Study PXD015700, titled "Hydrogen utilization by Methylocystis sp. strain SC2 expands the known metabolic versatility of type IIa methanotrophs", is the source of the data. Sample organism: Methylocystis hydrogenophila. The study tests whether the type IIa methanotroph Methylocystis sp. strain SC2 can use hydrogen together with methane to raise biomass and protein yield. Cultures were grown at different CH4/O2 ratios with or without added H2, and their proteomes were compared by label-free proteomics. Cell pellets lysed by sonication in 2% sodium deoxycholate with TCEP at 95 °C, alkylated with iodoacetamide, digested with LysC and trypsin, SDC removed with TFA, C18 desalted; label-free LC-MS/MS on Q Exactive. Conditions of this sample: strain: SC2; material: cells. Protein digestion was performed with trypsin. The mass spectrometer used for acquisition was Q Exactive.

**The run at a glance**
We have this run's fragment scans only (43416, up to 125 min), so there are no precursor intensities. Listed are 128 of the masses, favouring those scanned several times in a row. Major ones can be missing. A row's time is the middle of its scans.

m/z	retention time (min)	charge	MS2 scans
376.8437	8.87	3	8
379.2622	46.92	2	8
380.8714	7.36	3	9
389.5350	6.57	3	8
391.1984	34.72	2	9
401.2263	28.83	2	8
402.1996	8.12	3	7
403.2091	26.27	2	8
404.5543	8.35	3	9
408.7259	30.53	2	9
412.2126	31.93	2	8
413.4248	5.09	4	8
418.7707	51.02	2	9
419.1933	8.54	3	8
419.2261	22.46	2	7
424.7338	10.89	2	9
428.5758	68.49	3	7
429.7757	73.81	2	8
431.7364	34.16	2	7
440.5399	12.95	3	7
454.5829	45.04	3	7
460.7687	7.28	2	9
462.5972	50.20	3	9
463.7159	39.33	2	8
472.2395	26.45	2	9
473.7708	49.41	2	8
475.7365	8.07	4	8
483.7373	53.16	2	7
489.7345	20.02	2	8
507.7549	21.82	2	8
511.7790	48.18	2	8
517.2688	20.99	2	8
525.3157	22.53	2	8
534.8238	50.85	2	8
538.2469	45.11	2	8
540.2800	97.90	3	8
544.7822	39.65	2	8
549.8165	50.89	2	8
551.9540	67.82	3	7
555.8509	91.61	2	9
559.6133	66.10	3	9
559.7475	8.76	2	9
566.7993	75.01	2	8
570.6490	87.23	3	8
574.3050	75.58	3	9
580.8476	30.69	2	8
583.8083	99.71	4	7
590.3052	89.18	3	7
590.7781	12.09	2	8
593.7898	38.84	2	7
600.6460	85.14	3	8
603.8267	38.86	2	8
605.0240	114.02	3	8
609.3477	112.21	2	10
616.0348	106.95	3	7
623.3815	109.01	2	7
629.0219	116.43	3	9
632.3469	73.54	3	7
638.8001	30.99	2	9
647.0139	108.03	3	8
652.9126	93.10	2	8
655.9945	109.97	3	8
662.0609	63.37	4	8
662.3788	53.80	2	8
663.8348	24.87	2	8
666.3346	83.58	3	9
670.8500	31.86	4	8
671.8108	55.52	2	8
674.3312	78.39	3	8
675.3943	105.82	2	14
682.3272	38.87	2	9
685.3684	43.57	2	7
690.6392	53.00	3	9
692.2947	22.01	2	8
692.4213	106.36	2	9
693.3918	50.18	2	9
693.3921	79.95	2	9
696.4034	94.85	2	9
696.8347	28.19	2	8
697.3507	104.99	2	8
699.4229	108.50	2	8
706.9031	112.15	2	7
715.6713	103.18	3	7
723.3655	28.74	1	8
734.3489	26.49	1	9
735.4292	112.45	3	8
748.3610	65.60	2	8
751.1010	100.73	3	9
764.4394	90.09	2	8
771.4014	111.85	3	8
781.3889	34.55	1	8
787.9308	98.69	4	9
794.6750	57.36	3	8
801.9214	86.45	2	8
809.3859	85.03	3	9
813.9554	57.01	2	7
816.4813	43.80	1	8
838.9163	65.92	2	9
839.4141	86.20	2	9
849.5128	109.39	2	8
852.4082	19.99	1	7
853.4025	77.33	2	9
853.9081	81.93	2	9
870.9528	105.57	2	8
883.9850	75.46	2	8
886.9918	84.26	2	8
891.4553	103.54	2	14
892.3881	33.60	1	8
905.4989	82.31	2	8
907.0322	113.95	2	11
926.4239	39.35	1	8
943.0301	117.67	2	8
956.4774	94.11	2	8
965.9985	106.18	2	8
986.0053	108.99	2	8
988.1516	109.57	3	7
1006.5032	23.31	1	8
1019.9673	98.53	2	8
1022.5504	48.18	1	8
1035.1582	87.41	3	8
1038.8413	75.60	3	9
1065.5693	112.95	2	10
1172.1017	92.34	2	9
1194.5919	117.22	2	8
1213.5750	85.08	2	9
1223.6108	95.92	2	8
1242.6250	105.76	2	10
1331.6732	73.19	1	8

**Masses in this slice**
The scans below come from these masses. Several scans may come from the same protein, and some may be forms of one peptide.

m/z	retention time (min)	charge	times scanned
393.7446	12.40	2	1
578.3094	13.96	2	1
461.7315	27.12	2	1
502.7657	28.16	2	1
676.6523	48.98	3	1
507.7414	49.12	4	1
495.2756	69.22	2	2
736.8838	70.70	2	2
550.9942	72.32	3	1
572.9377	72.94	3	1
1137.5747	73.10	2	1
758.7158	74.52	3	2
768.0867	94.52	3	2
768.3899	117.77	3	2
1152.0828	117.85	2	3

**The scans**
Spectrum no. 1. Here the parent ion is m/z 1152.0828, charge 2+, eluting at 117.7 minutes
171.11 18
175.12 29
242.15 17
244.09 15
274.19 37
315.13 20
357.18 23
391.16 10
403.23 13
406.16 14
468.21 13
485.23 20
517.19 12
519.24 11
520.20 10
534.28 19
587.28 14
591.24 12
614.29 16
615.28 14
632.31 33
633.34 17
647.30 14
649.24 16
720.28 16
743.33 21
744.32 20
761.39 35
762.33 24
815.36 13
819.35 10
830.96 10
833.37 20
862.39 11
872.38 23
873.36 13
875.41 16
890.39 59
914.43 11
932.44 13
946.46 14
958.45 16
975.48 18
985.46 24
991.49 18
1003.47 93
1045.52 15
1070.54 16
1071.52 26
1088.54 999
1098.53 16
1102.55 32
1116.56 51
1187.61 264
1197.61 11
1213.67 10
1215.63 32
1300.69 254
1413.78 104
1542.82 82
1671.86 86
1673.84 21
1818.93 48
Rank 1: GLADQFEEILVPTEQVMEVR (confidence 99%)
Source protein: Transcription termination/antitermination protein NusG (nusG, A0A3G8M896, Methylocystis rosea)
Peak labels:
m/z 175.12: y1
m/z 274.19: y2
m/z 403.23: y3
m/z 633.34: y5
m/z 761.39: y6
m/z 991.49: y8
m/z 1088.54: y9
m/z 1187.61: y10
m/z 1300.69: y11
m/z 1413.78: y12
m/z 1542.82: y13
m/z 1671.86: y14
m/z 1818.93: y15
m/z 171.11: b2
m/z 242.15: b3
m/z 357.18: b4
m/z 485.23: b5
m/z 632.31: b6
m/z 890.39: b8
m/z 1003.47: b9
m/z 1116.56: b10
m/z 1215.63: b11
m/z 1070.54: y9-H2O
m/z 468.21: b5-NH3
m/z 614.29: b6-H2O
m/z 615.28: b6-NH3
m/z 743.33: b7-H2O
m/z 744.32: b7-NH3
m/z 872.38: b8-H2O
m/z 873.36: b8-NH3
m/z 985.46: b9-H2O
m/z 1197.61: b11-H2O
m/z 862.39: a8
m/z 975.48: a9
m/z 244.09: int DQ
m/z 315.13: int ADQ
m/z 391.16: int DQF
m/z 406.16: int FEE
m/z 519.24: int FEEI
m/z 520.20: int DQFE

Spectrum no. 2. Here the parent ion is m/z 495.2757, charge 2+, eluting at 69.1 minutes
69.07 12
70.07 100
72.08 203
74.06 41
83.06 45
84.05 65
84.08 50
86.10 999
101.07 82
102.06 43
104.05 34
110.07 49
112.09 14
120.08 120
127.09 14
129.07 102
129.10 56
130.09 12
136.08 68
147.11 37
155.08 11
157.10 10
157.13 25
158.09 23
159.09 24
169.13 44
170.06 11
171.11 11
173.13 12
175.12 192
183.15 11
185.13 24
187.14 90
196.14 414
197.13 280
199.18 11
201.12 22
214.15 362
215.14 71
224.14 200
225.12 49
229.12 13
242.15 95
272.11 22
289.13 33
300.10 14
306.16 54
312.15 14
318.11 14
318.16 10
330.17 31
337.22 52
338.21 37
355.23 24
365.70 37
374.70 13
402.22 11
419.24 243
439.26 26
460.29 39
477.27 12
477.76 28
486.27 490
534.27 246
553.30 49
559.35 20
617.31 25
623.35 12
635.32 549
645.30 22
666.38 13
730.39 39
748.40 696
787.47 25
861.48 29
Rank 1: QILTDLMR (confidence 99%)
Source protein: S-adenosyl-L-methionine-dependent methyltransferase (F7D13_04850, A0ABX6EF46, Methylocystis rosea)
Peak labels:
m/z 175.12: y1
m/z 306.16: y2
m/z 419.24: y3
m/z 534.27: y4
m/z 635.32: y5
m/z 318.16: y5^2
m/z 748.40: y6
m/z 374.70: y6^2
m/z 861.48: y7
m/z 242.15: b2
m/z 355.23: b3
m/z 158.09: y1-NH3
m/z 289.13: y2-NH3
m/z 402.22: y3-NH3
m/z 617.31: y5-H2O
m/z 730.39: y6-H2O
m/z 365.70: y6-H2O^2
m/z 224.14: b2-H2O
m/z 225.12: b2-NH3
m/z 337.22: b3-H2O
m/z 338.21: b3-NH3
m/z 439.26: b4-NH3
m/z 553.30: b5-H2O
m/z 666.38: b6-H2O
m/z 101.07: a1
m/z 214.15: a2
m/z 486.27: parent-H2O^2
m/z 187.14: int LT-CO
m/z 197.13: int LT-H2O
m/z 201.12: int DL-CO
m/z 215.14: int LT
m/z 229.12: int DL
m/z 312.15: int LTD-H2O
m/z 330.17: int LTD
m/z 74.06: Imm-T
m/z 84.05: Imm-Q-NH3
m/z 86.10: Imm-L/I
m/z 104.05: Imm-M
m/z 112.09: Imm-R-NH3

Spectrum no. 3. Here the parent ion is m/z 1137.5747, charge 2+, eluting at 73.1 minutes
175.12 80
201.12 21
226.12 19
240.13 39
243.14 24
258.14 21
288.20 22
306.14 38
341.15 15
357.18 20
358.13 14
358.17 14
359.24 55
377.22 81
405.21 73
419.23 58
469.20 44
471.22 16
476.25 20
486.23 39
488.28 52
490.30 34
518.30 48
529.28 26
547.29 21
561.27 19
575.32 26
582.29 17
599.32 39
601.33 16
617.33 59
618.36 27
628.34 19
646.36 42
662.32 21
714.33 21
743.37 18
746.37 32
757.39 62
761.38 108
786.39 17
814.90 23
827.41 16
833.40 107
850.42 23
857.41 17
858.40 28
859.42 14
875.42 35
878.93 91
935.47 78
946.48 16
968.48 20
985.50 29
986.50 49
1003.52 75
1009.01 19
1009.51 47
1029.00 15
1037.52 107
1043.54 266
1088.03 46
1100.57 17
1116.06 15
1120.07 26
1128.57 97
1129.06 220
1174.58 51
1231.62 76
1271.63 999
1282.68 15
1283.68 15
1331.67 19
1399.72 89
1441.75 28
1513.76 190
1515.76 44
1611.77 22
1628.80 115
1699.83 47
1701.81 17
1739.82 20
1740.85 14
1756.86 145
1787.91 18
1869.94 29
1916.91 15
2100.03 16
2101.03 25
Rank 1: VTGFLGADNKPMPISEEEALR (confidence 99%)
Source protein: Transcription termination/antitermination protein NusG (nusG, A0A3G8M896, Methylocystis rosea)
Peak labels:
m/z 175.12: y1
m/z 288.20: y2
m/z 359.24: y3
m/z 488.28: y4
m/z 617.33: y5
m/z 746.37: y6
m/z 833.40: y7
m/z 946.48: y8
m/z 1043.54: y9
m/z 1174.58: y10
m/z 1271.63: y11
m/z 1399.72: y12
m/z 1513.76: y13
m/z 757.39: y13^2
m/z 1628.80: y14
m/z 814.90: y14^2
m/z 1699.83: y15
m/z 850.42: y15^2
m/z 1756.86: y16
m/z 878.93: y16^2
m/z 1869.94: y17
m/z 935.47: y17^2
m/z 1009.01: y18^2
m/z 1037.52: y19^2
m/z 1088.03: y20^2
m/z 201.12: b2
m/z 258.14: b3
m/z 405.21: b4
m/z 518.30: b5
m/z 575.32: b6
m/z 646.36: b7
m/z 761.38: b8
m/z 875.42: b9
m/z 1003.52: b10
m/z 1100.57: b11
m/z 1231.62: b12
m/z 1441.75: b14
m/z 2100.03: b20
m/z 599.32: y5-H2O
m/z 1611.77: y14-NH3
m/z 1739.82: y16-NH3
m/z 1029.00: y19-NH3^2
m/z 240.13: b3-H2O
m/z 628.34: b7-H2O
m/z 743.37: b8-H2O
m/z 857.41: b9-H2O
m/z 858.40: b9-NH3
m/z 985.50: b10-H2O
m/z 986.50: b10-NH3
m/z 377.22: a4
m/z 490.30: a5
m/z 1128.57: parent-H2O^2
m/z 1129.06: parent-NH3^2
m/z 243.14: int NK
m/z 306.14: int TGF
m/z 357.18: int LGAD
m/z 358.13: int GADN
m/z 358.17: int DNK
m/z 419.23: int TGFL
m/z 2101.03: b20 13C

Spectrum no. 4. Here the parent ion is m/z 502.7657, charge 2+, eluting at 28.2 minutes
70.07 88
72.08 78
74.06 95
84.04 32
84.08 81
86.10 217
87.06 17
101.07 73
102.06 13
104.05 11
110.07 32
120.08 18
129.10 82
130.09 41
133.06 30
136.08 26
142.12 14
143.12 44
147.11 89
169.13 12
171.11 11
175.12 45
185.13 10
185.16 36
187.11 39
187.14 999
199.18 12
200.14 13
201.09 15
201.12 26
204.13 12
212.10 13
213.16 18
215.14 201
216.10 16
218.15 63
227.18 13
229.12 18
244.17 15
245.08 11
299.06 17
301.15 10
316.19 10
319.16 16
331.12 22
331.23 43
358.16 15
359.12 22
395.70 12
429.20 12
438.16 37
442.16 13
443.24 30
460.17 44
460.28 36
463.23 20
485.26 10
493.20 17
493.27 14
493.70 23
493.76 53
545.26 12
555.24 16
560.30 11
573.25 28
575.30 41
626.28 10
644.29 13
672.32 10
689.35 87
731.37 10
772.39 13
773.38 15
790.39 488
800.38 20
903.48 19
Rank 1: no confident match

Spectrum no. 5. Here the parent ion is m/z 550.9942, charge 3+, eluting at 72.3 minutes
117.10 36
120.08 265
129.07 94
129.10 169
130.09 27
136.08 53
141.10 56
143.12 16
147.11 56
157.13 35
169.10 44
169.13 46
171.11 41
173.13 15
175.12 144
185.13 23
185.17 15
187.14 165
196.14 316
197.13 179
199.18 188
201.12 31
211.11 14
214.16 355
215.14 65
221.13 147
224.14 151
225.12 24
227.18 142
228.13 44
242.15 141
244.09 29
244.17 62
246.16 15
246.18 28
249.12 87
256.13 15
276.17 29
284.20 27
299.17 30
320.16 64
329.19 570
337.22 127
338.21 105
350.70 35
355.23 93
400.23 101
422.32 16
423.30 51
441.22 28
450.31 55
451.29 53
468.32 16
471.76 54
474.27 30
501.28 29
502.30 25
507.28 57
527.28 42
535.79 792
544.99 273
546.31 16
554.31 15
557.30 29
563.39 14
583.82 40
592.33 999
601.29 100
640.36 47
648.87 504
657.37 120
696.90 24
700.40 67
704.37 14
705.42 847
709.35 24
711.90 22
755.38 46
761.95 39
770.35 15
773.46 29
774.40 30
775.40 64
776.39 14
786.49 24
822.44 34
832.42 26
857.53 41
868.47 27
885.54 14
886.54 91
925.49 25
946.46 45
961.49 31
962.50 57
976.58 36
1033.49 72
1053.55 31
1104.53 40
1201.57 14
Rank 1: QILILGAGLDTRPQR (confidence 99%)
Source protein: S-adenosyl-L-methionine-dependent methyltransferase (F7D13_04850, A0ABX6EF46, Methylocystis rosea)
Peak labels:
m/z 175.12: y1
m/z 400.23: y3
m/z 657.37: y5
m/z 329.19: y5^2
m/z 471.76: y8^2
m/z 507.28: y9^2
m/z 535.79: y10^2
m/z 592.33: y11^2
m/z 648.87: y12^2
m/z 705.42: y13^2
m/z 761.95: y14^2
m/z 242.15: b2
m/z 355.23: b3
m/z 468.32: b4
m/z 640.36: y5-NH3
m/z 755.38: y6-NH3
m/z 868.47: y7-NH3
m/z 925.49: y8-NH3
m/z 1053.55: y10-NH3
m/z 527.28: y10-NH3^2
m/z 583.82: y11-NH3^2
m/z 696.90: y13-NH3^2
m/z 224.14: b2-H2O
m/z 225.12: b2-NH3
m/z 337.22: b3-H2O
m/z 338.21: b3-NH3
m/z 450.31: b4-H2O
m/z 451.29: b4-NH3
m/z 563.39: b5-H2O
m/z 976.58: b10-H2O
m/z 214.16: a2
m/z 544.99: parent-H2O^3
m/z 129.07: int GA
m/z 143.12: int LG-CO
m/z 171.11: int LG
m/z 199.18: int IL-CO
m/z 227.18: int IL
m/z 284.20: int ILG
m/z 299.17: int LGAG

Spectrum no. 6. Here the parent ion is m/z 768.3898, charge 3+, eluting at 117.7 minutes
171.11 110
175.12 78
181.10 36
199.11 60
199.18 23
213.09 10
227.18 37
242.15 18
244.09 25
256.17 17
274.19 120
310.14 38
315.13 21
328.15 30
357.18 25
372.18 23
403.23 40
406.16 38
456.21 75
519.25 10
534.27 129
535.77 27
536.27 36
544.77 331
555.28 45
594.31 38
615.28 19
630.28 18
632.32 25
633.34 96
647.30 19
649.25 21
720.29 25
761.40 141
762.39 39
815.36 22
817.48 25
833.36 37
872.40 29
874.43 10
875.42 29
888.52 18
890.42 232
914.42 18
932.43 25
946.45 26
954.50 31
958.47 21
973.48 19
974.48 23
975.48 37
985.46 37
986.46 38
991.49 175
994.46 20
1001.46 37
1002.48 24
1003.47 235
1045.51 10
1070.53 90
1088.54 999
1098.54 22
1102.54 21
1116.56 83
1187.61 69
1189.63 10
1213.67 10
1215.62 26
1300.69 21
The same neutral mass as scan 1, at another charge and at about the same time. Shared peaks include that scan's y2, y3, y5, y6, y8, y9, y10 and y11.
Rank 1: GLADQFEEILVPTEQVMEVR (confidence 99%)
Source protein: Transcription termination/antitermination protein NusG (nusG, A0A3G8M896, Methylocystis rosea)
Peak labels:
m/z 175.12: y1
m/z 274.19: y2
m/z 403.23: y3
m/z 534.27: y4
m/z 633.34: y5
m/z 761.40: y6
m/z 991.49: y8
m/z 1088.54: y9
m/z 544.77: y9^2
m/z 1187.61: y10
m/z 594.31: y10^2
m/z 1300.69: y11
m/z 171.11: b2
m/z 242.15: b3
m/z 357.18: b4
m/z 1003.47: b9
m/z 1116.56: b10
m/z 1215.62: b11
m/z 973.48: y8-H2O
m/z 1070.53: y9-H2O
m/z 535.77: y9-H2O^2
m/z 615.28: b6-NH3
m/z 985.46: b9-H2O
m/z 1098.54: b10-H2O
m/z 975.48: a9
m/z 762.39: parent-H2O^3
m/z 181.10: int PT-H2O
m/z 199.11: int PT
m/z 199.18: int IL-CO
m/z 227.18: int IL
m/z 244.09: int DQ
m/z 310.14: int PTE-H2O
m/z 315.13: int ADQ
m/z 328.15: int PTE
m/z 372.18: int EEI
m/z 406.16: int FEE
m/z 456.21: int PTEQ
m/z 519.25: int FEEI
m/z 555.28: int PTEQV
m/z 536.27: y9-H2O^2 13C
m/z 974.48: y8-H2O 13C
m/z 986.46: b9-H2O 13C

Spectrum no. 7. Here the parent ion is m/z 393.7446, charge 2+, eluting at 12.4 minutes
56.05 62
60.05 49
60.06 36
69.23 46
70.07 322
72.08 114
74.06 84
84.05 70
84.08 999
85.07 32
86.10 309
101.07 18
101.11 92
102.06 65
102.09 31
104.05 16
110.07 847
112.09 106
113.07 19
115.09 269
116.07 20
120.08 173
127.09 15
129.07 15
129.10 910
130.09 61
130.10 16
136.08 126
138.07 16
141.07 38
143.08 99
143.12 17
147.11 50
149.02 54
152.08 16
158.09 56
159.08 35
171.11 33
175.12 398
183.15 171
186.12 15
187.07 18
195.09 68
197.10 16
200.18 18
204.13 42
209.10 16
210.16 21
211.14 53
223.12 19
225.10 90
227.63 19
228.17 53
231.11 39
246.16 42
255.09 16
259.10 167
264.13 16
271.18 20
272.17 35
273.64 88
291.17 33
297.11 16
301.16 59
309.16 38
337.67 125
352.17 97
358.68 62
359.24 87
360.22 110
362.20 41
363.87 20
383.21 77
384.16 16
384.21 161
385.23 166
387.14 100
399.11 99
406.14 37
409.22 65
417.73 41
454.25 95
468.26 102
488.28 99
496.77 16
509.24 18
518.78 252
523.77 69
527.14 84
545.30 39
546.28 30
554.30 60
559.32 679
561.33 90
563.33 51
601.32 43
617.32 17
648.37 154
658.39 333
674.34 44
Rank 1: KVAEAIR (confidence 98%)
Source protein: Transcription termination/antitermination protein NusG (nusG, A0A3G8M896, Methylocystis rosea)
Peak labels:
m/z 175.12: y1
m/z 359.24: y3
m/z 488.28: y4
m/z 559.32: y5
m/z 658.39: y6
m/z 228.17: b2
m/z 158.09: y1-NH3
m/z 271.18: y2-NH3
m/z 210.16: b2-H2O
m/z 211.14: b2-NH3
m/z 101.11: a1
m/z 200.18: a2
m/z 385.23: parent-NH3^2
m/z 72.08: Imm-V
m/z 84.05: Imm-E-H2O
m/z 84.08: Imm-K-NH3
m/z 86.10: Imm-L/I
m/z 102.06: Imm-E
m/z 112.09: Imm-R-NH3

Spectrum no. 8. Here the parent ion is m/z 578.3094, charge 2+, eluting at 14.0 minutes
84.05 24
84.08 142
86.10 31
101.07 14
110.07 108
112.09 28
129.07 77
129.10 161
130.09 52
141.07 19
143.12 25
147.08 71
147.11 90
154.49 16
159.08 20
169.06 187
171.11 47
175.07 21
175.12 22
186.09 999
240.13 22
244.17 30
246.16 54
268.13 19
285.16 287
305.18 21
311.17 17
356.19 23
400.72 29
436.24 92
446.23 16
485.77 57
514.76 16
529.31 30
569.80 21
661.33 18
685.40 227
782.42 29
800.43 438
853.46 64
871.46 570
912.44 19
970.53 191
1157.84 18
Rank 1: GQVADGVERPK (confidence 99%)
Source protein: Transcription termination/antitermination protein NusG (nusG, A0A3G8M896, Methylocystis rosea)
Peak labels:
m/z 147.11: y1
m/z 244.17: y2
m/z 529.31: y4
m/z 685.40: y6
m/z 800.43: y7
m/z 400.72: y7^2
m/z 871.46: y8
m/z 436.24: y8^2
m/z 970.53: y9
m/z 485.77: y9^2
m/z 186.09: b2
m/z 285.16: b3
m/z 356.19: b4
m/z 129.10: y1-H2O
m/z 130.09: y1-NH3
m/z 782.42: y7-H2O
m/z 853.46: y8-H2O
m/z 169.06: b2-NH3
m/z 268.13: b3-NH3
m/z 569.80: parent-NH3^2
m/z 143.12: int VA-CO
m/z 171.11: int VA
m/z 84.05: Imm-E-H2O
m/z 84.08: Imm-K-NH3
m/z 101.07: Imm-Q
m/z 112.09: Imm-R-NH3

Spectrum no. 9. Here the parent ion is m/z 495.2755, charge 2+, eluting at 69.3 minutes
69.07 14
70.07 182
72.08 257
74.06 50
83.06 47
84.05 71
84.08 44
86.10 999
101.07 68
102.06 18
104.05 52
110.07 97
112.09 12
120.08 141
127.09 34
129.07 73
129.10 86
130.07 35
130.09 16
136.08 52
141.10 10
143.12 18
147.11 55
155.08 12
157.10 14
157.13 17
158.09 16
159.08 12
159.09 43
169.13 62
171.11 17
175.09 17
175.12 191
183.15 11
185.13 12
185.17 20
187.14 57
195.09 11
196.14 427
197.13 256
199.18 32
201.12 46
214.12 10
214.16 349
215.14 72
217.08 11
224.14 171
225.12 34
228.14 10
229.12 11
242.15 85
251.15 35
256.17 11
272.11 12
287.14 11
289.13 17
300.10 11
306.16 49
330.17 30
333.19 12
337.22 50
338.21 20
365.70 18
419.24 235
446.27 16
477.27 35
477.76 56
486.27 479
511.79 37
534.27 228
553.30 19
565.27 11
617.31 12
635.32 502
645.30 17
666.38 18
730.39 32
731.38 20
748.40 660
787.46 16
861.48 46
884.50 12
Same precursor as scan 2 and at about the same time. Recurring here: that scan's b2, y1, y2, y3, y4, y5, y6 and y7.
Rank 1: QILTDLMR (confidence 99%)
Source protein: S-adenosyl-L-methionine-dependent methyltransferase (F7D13_04850, A0ABX6EF46, Methylocystis rosea)
Peak labels:
m/z 175.12: y1
m/z 306.16: y2
m/z 419.24: y3
m/z 534.27: y4
m/z 635.32: y5
m/z 748.40: y6
m/z 861.48: y7
m/z 242.15: b2
m/z 158.09: y1-NH3
m/z 289.13: y2-NH3
m/z 617.31: y5-H2O
m/z 730.39: y6-H2O
m/z 365.70: y6-H2O^2
m/z 224.14: b2-H2O
m/z 225.12: b2-NH3
m/z 337.22: b3-H2O
m/z 338.21: b3-NH3
m/z 553.30: b5-H2O
m/z 666.38: b6-H2O
m/z 101.07: a1
m/z 214.16: a2
m/z 486.27: parent-H2O^2
m/z 187.14: int LT-CO
m/z 197.13: int LT-H2O
m/z 201.12: int DL-CO
m/z 215.14: int LT
m/z 217.08: int TD
m/z 229.12: int DL
m/z 330.17: int LTD
m/z 74.06: Imm-T
m/z 84.05: Imm-Q-NH3
m/z 86.10: Imm-L/I
m/z 104.05: Imm-M
m/z 112.09: Imm-R-NH3

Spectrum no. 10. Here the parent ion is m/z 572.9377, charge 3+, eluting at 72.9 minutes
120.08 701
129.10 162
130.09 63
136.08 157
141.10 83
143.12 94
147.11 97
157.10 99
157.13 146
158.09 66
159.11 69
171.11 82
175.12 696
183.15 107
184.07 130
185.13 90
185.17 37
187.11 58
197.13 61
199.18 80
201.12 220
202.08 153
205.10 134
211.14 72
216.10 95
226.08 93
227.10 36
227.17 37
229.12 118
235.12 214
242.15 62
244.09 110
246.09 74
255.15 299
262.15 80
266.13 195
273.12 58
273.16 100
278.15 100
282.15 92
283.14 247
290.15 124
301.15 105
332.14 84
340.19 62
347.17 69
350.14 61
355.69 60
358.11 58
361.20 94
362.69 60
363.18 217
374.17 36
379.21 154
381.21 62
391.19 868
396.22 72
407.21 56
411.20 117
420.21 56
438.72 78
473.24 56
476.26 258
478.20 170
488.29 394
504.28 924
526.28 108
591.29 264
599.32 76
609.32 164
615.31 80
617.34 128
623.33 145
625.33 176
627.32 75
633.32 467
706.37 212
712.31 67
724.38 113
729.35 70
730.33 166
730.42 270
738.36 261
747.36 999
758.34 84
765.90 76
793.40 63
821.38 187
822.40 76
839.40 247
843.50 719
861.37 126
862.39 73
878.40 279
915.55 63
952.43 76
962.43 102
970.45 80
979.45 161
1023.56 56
Rank 1: DPHQLFTMNELTDR (confidence 99%)
Source protein: Alpha/beta hydrolase (EHO51_10990, A0A3G8M7Y7, Methylocystis rosea)
Peak labels:
m/z 175.12: y1
m/z 290.15: y2
m/z 391.19: y3
m/z 504.28: y4
m/z 633.32: y5
m/z 747.36: y6
m/z 878.40: y7
m/z 979.45: y8
m/z 350.14: b3
m/z 478.20: b4
m/z 591.29: b5
m/z 738.36: b6
m/z 839.40: b7
m/z 420.21: b7^2
m/z 970.45: b8
m/z 158.09: y1-NH3
m/z 273.12: y2-NH3
m/z 374.17: y3-NH3
m/z 615.31: y5-H2O
m/z 962.43: y8-NH3
m/z 332.14: b3-H2O
m/z 411.20: b7-H2O^2
m/z 952.43: b8-H2O
m/z 216.10: int NE-CO
m/z 226.08: int NE-H2O
m/z 235.12: int PH
m/z 242.15: int QL
m/z 244.09: int NE
m/z 246.09: int MN
m/z 266.13: int HQ
m/z 363.18: int PHQ
m/z 379.21: int HQL
m/z 476.26: int PHQL
m/z 526.28: int HQLF
m/z 623.33: int PHQLF
m/z 724.38: int PHQLFT
m/z 120.08: Imm-F

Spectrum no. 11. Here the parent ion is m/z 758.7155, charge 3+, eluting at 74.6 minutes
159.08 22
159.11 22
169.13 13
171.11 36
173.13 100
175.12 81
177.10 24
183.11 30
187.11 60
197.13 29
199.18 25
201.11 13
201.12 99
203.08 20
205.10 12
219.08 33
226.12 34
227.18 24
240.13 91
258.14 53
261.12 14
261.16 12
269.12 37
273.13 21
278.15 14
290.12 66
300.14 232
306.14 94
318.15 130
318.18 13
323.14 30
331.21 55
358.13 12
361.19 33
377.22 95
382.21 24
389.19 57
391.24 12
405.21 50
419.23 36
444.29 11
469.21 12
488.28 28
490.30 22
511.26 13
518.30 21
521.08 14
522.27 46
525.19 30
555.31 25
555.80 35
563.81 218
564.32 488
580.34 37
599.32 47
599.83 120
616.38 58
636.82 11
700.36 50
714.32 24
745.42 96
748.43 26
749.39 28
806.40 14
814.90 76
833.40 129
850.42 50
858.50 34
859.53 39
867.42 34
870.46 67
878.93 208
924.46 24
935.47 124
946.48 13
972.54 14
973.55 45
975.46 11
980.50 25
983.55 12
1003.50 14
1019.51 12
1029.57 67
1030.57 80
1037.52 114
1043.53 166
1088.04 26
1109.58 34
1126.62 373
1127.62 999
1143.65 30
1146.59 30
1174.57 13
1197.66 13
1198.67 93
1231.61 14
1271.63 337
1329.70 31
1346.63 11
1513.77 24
The same neutral mass as scan 3, at another charge, but 2 min later. The peaks in common include scan 3's y11, y13, y14^2, y15^2, y16^2, y17^2, y19^2 and y20^2.
Rank 1: VTGFLGADNKPMPISEEEALR (confidence 99%)
Source protein: Transcription termination/antitermination protein NusG (nusG, A0A3G8M896, Methylocystis rosea)
Peak labels:
m/z 175.12: y1
m/z 488.28: y4
m/z 833.40: y7
m/z 946.48: y8
m/z 1043.53: y9
m/z 522.27: y9^2
m/z 1174.57: y10
m/z 1271.63: y11
m/z 700.36: y12^2
m/z 1513.77: y13
m/z 814.90: y14^2
m/z 850.42: y15^2
m/z 878.93: y16^2
m/z 935.47: y17^2
m/z 1037.52: y19^2
m/z 1088.04: y20^2
m/z 201.12: b2
m/z 258.14: b3
m/z 405.21: b4
m/z 518.30: b5
m/z 1231.61: b12
m/z 599.32: y5-H2O
m/z 806.40: y14-NH3^2
m/z 183.11: b2-H2O
m/z 240.13: b3-H2O
m/z 173.13: a2
m/z 377.22: a4
m/z 490.30: a5
m/z 306.14: int TGF
m/z 318.18: int GFL
m/z 358.13: int GADN
m/z 419.23: int TGFL

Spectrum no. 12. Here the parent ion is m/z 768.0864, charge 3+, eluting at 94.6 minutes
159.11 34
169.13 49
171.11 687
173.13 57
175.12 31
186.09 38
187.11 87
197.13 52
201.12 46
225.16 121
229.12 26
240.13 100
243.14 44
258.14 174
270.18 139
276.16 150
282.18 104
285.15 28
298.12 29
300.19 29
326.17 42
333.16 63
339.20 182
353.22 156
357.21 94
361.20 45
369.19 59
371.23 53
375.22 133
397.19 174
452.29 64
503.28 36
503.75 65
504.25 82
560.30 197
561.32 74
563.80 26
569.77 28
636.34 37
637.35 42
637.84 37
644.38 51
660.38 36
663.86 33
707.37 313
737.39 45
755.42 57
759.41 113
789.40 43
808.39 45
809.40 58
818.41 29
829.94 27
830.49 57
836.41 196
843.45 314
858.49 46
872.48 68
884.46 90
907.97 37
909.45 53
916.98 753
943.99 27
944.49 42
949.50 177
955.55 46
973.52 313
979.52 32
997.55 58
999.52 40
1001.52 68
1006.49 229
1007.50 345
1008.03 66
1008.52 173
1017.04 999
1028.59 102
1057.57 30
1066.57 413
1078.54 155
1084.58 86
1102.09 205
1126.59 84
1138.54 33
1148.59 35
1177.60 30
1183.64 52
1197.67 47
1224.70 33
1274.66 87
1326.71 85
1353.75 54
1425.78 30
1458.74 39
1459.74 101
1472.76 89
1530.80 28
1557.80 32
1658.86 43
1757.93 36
Rank 1: VAVSIFGRPTPVELEFGQVEK (confidence 99%)
Source protein: a variant or close relative of Transcription termination/antitermination protein NusG (nusG, A0A3G8M896, Methylocystis rosea)
Peak labels:
m/z 276.16: y2
m/z 375.22: y3
m/z 503.28: y4
m/z 560.30: y5
m/z 707.37: y6
m/z 836.41: y7
m/z 949.50: y8
m/z 1078.54: y9
m/z 1177.60: y10
m/z 1274.66: y11
m/z 637.84: y11^2
m/z 1472.76: y13
m/z 843.45: y15^2
m/z 916.98: y16^2
m/z 973.52: y17^2
m/z 1017.04: y18^2
m/z 1066.57: y19^2
m/z 1102.09: y20^2
m/z 171.11: b2
m/z 270.18: b3
m/z 357.21: b4
m/z 830.49: b8
m/z 1028.59: b10
m/z 1224.70: b12
m/z 1353.75: b13
m/z 258.14: y2-H2O
m/z 907.97: y16-H2O^2
m/z 1008.03: y18-H2O^2
m/z 1008.52: y18-NH3^2
m/z 1057.57: y19-H2O^2
m/z 339.20: b4-H2O
m/z 452.29: b5-H2O
m/z 159.11: int VS-CO
m/z 169.13: int PV-CO
m/z 173.13: int SI-CO
m/z 186.09: int GQ
m/z 187.11: int VS
m/z 197.13: int PV
m/z 201.12: int SI
m/z 229.12: int VE
m/z 243.14: int EL
m/z 282.18: int VSI-H2O
m/z 285.15: int GQV
m/z 300.19: int VSI
m/z 326.17: int PVE
m/z 333.16: int FGQ
m/z 361.20: int FGR
m/z 371.23: int AVSI

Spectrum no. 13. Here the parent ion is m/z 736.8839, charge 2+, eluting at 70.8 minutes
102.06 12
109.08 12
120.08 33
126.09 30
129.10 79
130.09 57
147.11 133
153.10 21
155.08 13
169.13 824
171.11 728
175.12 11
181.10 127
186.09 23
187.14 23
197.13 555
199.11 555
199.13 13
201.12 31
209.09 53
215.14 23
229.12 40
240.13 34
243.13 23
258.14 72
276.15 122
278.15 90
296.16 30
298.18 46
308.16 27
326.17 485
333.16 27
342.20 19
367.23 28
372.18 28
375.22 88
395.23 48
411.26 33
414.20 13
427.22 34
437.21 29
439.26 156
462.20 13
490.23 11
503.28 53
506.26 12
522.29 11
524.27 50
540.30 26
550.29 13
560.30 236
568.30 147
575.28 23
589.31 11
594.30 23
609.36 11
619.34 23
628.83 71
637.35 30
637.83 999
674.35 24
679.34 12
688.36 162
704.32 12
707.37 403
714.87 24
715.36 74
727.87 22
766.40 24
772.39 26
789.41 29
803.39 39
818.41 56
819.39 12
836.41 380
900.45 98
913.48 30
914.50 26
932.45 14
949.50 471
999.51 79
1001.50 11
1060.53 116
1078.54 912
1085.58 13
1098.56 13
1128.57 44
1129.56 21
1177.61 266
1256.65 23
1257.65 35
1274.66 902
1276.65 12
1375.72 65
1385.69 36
Relative to scan 12, the neutral mass is about 829.48 Da lighter. The peaks in common include that scan's y5, y6, y7, y8, y9, y10, y11 and y11^2. Moved by the same mass: scan 12's b10 to 199.11 (b2 here), b13 to 524.27 (b5 here).
Rank 1: PTPVELEFGQVEK (confidence 99%)
Source protein: a variant or close relative of Transcription termination/antitermination protein NusG (nusG, A0A3G8M896, Methylocystis rosea)
Peak labels:
m/z 147.11: y1
m/z 276.15: y2
m/z 375.22: y3
m/z 503.28: y4
m/z 560.30: y5
m/z 707.37: y6
m/z 836.41: y7
m/z 949.50: y8
m/z 1078.54: y9
m/z 1177.61: y10
m/z 589.31: y10^2
m/z 1274.66: y11
m/z 637.83: y11^2
m/z 1375.72: y12
m/z 688.36: y12^2
m/z 199.11: b2
m/z 296.16: b3
m/z 395.23: b4
m/z 524.27: b5
m/z 637.35: b6
m/z 766.40: b7
m/z 1098.56: b10
m/z 129.10: y1-H2O
m/z 130.09: y1-NH3
m/z 258.14: y2-H2O
m/z 818.41: y7-H2O
m/z 819.39: y7-NH3
m/z 1060.53: y9-H2O
m/z 1256.65: y11-H2O
m/z 1257.65: y11-NH3
m/z 628.83: y11-H2O^2
m/z 181.10: b2-H2O
m/z 278.15: b3-H2O
m/z 506.26: b5-H2O
m/z 619.34: b6-H2O
m/z 171.11: a2
m/z 367.23: a4
m/z 609.36: a6
m/z 727.87: parent-H2O^2
m/z 169.13: int PV-CO
m/z 186.09: int GQ
m/z 197.13: int PV
m/z 201.12: int VE-CO
m/z 215.14: int EL-CO
m/z 229.12: int VE
m/z 243.13: int EL
m/z 298.18: int TPV
m/z 308.16: int PVE-H2O
m/z 326.17: int PVE
m/z 333.16: int FGQ
m/z 342.20: int VEL
m/z 372.18: int ELE
m/z 414.20: int GQVE
m/z 427.22: int TPVE
m/z 439.26: int PVEL
m/z 462.20: int EFGQ
m/z 568.30: int PVELE
m/z 715.36: int PVELEF
m/z 102.06: Imm-E
m/z 120.08: Imm-F

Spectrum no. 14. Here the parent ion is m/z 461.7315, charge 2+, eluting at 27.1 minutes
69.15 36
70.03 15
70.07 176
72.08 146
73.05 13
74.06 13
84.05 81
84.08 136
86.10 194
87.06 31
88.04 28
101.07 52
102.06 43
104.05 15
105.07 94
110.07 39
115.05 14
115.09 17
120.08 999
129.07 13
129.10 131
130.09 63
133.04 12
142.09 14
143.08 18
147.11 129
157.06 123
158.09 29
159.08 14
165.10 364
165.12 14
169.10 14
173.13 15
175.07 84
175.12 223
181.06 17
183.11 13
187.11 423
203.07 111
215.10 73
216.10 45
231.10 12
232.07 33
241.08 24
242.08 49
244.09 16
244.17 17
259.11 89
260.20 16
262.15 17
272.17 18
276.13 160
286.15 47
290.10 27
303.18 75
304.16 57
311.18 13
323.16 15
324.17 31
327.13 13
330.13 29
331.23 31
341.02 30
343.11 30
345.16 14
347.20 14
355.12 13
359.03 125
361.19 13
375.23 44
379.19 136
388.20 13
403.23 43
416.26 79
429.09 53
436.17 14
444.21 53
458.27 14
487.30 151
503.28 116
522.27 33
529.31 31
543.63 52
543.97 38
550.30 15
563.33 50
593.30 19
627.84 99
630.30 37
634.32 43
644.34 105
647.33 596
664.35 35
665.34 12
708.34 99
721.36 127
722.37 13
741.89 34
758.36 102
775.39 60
Rank 1: FQC(+57.02)AIQR (confidence 99%)
Source protein: Alpha/beta hydrolase (EHO51_10990, A0A3G8M7Y7, Methylocystis rosea)
Peak labels:
m/z 175.12: y1
m/z 303.18: y2
m/z 416.26: y3
m/z 487.30: y4
m/z 647.33: y5
m/z 324.17: y5^2
m/z 775.39: y6
m/z 388.20: y6^2
m/z 276.13: b2
m/z 436.17: b3
m/z 158.09: y1-NH3
m/z 286.15: y2-NH3
m/z 630.30: y5-NH3
m/z 758.36: y6-NH3
m/z 259.11: b2-NH3
m/z 345.16: int C(+57.02)AI
m/z 84.05: Imm-Q-NH3
m/z 86.10: Imm-L/I
m/z 101.07: Imm-Q
m/z 120.08: Imm-F
m/z 133.04: Imm-C(cam)

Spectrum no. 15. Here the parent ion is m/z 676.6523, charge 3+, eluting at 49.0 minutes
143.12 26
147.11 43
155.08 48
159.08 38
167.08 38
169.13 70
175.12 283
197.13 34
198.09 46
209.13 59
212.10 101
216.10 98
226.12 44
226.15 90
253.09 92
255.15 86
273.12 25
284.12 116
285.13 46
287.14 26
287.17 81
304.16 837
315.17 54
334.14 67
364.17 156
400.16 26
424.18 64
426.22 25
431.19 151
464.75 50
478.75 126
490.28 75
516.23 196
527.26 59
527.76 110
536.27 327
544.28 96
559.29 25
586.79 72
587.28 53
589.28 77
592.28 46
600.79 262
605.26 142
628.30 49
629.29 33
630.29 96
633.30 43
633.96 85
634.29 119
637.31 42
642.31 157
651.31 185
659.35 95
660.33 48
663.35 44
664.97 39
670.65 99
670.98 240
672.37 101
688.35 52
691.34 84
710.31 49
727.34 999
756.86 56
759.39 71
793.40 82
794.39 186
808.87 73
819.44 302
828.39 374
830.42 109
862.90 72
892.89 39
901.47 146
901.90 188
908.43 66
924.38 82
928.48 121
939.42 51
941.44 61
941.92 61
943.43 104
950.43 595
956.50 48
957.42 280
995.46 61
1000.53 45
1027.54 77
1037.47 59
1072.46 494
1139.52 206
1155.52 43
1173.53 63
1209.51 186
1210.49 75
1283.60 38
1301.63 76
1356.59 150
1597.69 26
Rank 1: KPGEFIFHDETPNPDER (confidence 99%)
Source protein: Alpha/beta hydrolase (EHO51_10990, A0A3G8M7Y7, Methylocystis rosea)
Peak labels:
m/z 175.12: y1
m/z 304.16: y2
m/z 630.29: y5
m/z 727.34: y6
m/z 364.17: y6^2
m/z 828.39: y7
m/z 957.42: y8
m/z 1072.46: y9
m/z 1209.51: y10
m/z 605.26: y10^2
m/z 1356.59: y11
m/z 808.87: y13^2
m/z 901.90: y15^2
m/z 950.43: y16^2
m/z 633.96: y16^3
m/z 226.15: b2
m/z 559.29: b5
m/z 672.37: b6
m/z 819.44: b7
m/z 956.50: b8
m/z 478.75: b8^2
m/z 536.27: b9^2
m/z 600.79: b10^2
m/z 1301.63: b11
m/z 651.31: b11^2
m/z 756.86: b13^2
m/z 862.90: b15^2
m/z 710.31: y6-NH3
m/z 939.42: y8-H2O
m/z 892.89: y15-H2O^2
m/z 941.92: y16-NH3^2
m/z 209.13: b2-NH3
m/z 527.26: b9-H2O^2
m/z 527.76: b9-NH3^2
m/z 592.28: b10-NH3^2
m/z 1283.60: b11-H2O
m/z 642.31: b11-H2O^2
m/z 670.65: parent-H2O^3
m/z 670.98: parent-NH3^3
m/z 155.08: int PG
m/z 212.10: int PN
m/z 253.09: int HD
m/z 284.12: int PGE
m/z 285.13: int FH
m/z 334.14: int GEF
m/z 400.16: int FHD
m/z 424.18: int PNPD
m/z 431.19: int PGEF
m/z 544.28: int PGEFI
m/z 691.34: int PGEFIF
m/z 634.29: y16^3 13C

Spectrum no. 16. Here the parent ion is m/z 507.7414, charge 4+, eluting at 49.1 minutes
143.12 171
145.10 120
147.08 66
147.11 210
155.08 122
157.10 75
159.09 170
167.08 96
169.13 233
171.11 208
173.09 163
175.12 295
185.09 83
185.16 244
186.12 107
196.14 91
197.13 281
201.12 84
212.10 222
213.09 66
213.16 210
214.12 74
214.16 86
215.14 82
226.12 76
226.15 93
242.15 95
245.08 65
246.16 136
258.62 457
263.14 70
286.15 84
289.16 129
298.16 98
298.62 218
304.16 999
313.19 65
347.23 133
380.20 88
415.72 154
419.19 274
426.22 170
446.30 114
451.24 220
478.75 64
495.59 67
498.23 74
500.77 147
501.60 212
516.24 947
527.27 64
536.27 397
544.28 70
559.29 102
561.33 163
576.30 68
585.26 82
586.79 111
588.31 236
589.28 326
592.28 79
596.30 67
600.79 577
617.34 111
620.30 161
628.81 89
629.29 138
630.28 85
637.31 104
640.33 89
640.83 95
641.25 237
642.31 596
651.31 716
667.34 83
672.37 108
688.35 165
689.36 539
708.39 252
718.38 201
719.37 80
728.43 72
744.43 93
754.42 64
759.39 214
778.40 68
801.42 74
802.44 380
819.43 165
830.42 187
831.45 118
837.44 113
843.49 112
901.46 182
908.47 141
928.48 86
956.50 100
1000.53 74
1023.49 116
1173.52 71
Same neutral mass as scan 15, in a different charge state and at about the same time. Recurring here: that scan's b8, b8^2, b9^2, b10^2, b11^2, y1, y2 and y5.
Rank 1: KPGEFIFHDETPNPDER (confidence 99%)
Source protein: Alpha/beta hydrolase (EHO51_10990, A0A3G8M7Y7, Methylocystis rosea)
Peak labels:
m/z 175.12: y1
m/z 304.16: y2
m/z 419.19: y3
m/z 516.24: y4
m/z 258.62: y4^2
m/z 630.28: y5
m/z 226.15: b2
m/z 559.29: b5
m/z 672.37: b6
m/z 819.43: b7
m/z 956.50: b8
m/z 478.75: b8^2
m/z 536.27: b9^2
m/z 600.79: b10^2
m/z 651.31: b11^2
m/z 286.15: y2-H2O
m/z 498.23: y4-H2O
m/z 642.31: b11-H2O^2
m/z 544.28: int PGEFI

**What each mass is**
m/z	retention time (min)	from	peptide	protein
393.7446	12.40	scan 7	KVAEAIR	nusG
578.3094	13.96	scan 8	GQVADGVERPK	nusG
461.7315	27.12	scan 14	FQC(+57.02)AIQR	Alpha/beta hydrolase (A0A3G8M7Y7)
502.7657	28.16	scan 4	unknown	-
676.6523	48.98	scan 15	KPGEFIFHDETPNPDER	Alpha/beta hydrolase (A0A3G8M7Y7)
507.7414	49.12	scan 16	KPGEFIFHDETPNPDER	Alpha/beta hydrolase (A0A3G8M7Y7)
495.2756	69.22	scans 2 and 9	QILTDLMR	S-adenosyl-L-methionine-dependent methyltransferase (A0ABX6EF46)
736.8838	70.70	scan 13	PTPVELEFGQVEK	a variant or close relative of nusG
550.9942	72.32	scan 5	QILILGAGLDTRPQR	S-adenosyl-L-methionine-dependent methyltransferase (A0ABX6EF46)
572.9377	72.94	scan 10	DPHQLFTMNELTDR	Alpha/beta hydrolase (A0A3G8M7Y7)
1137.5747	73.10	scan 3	VTGFLGADNKPMPISEEEALR	nusG
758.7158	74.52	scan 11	VTGFLGADNKPMPISEEEALR	nusG
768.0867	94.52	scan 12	VAVSIFGRPTPVELEFGQVEK	a variant or close relative of nusG
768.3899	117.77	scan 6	GLADQFEEILVPTEQVMEVR	nusG
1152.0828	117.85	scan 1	GLADQFEEILVPTEQVMEVR	nusG

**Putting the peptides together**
- Scans 1, 3, 6, 7, 8, 11, 12 and 13: 6 peptides of Transcription termination/antitermination protein NusG (nusG, A0A3G8M896, Methylocystis rosea) or of its close relatives.
- Scans 2, 5 and 9: 2 peptides of S-adenosyl-L-methionine-dependent methyltransferase (F7D13_04850, A0ABX6EF46, Methylocystis rosea). These scans cover residues 81-95 and 173-180 of its 276 residues.
- Scans 10, 14, 15 and 16: 3 peptides of Alpha/beta hydrolase (EHO51_10990, A0A3G8M7Y7, Methylocystis rosea). These scans cover residues 114-120, 158-171 and 518-534 of its 824 residues.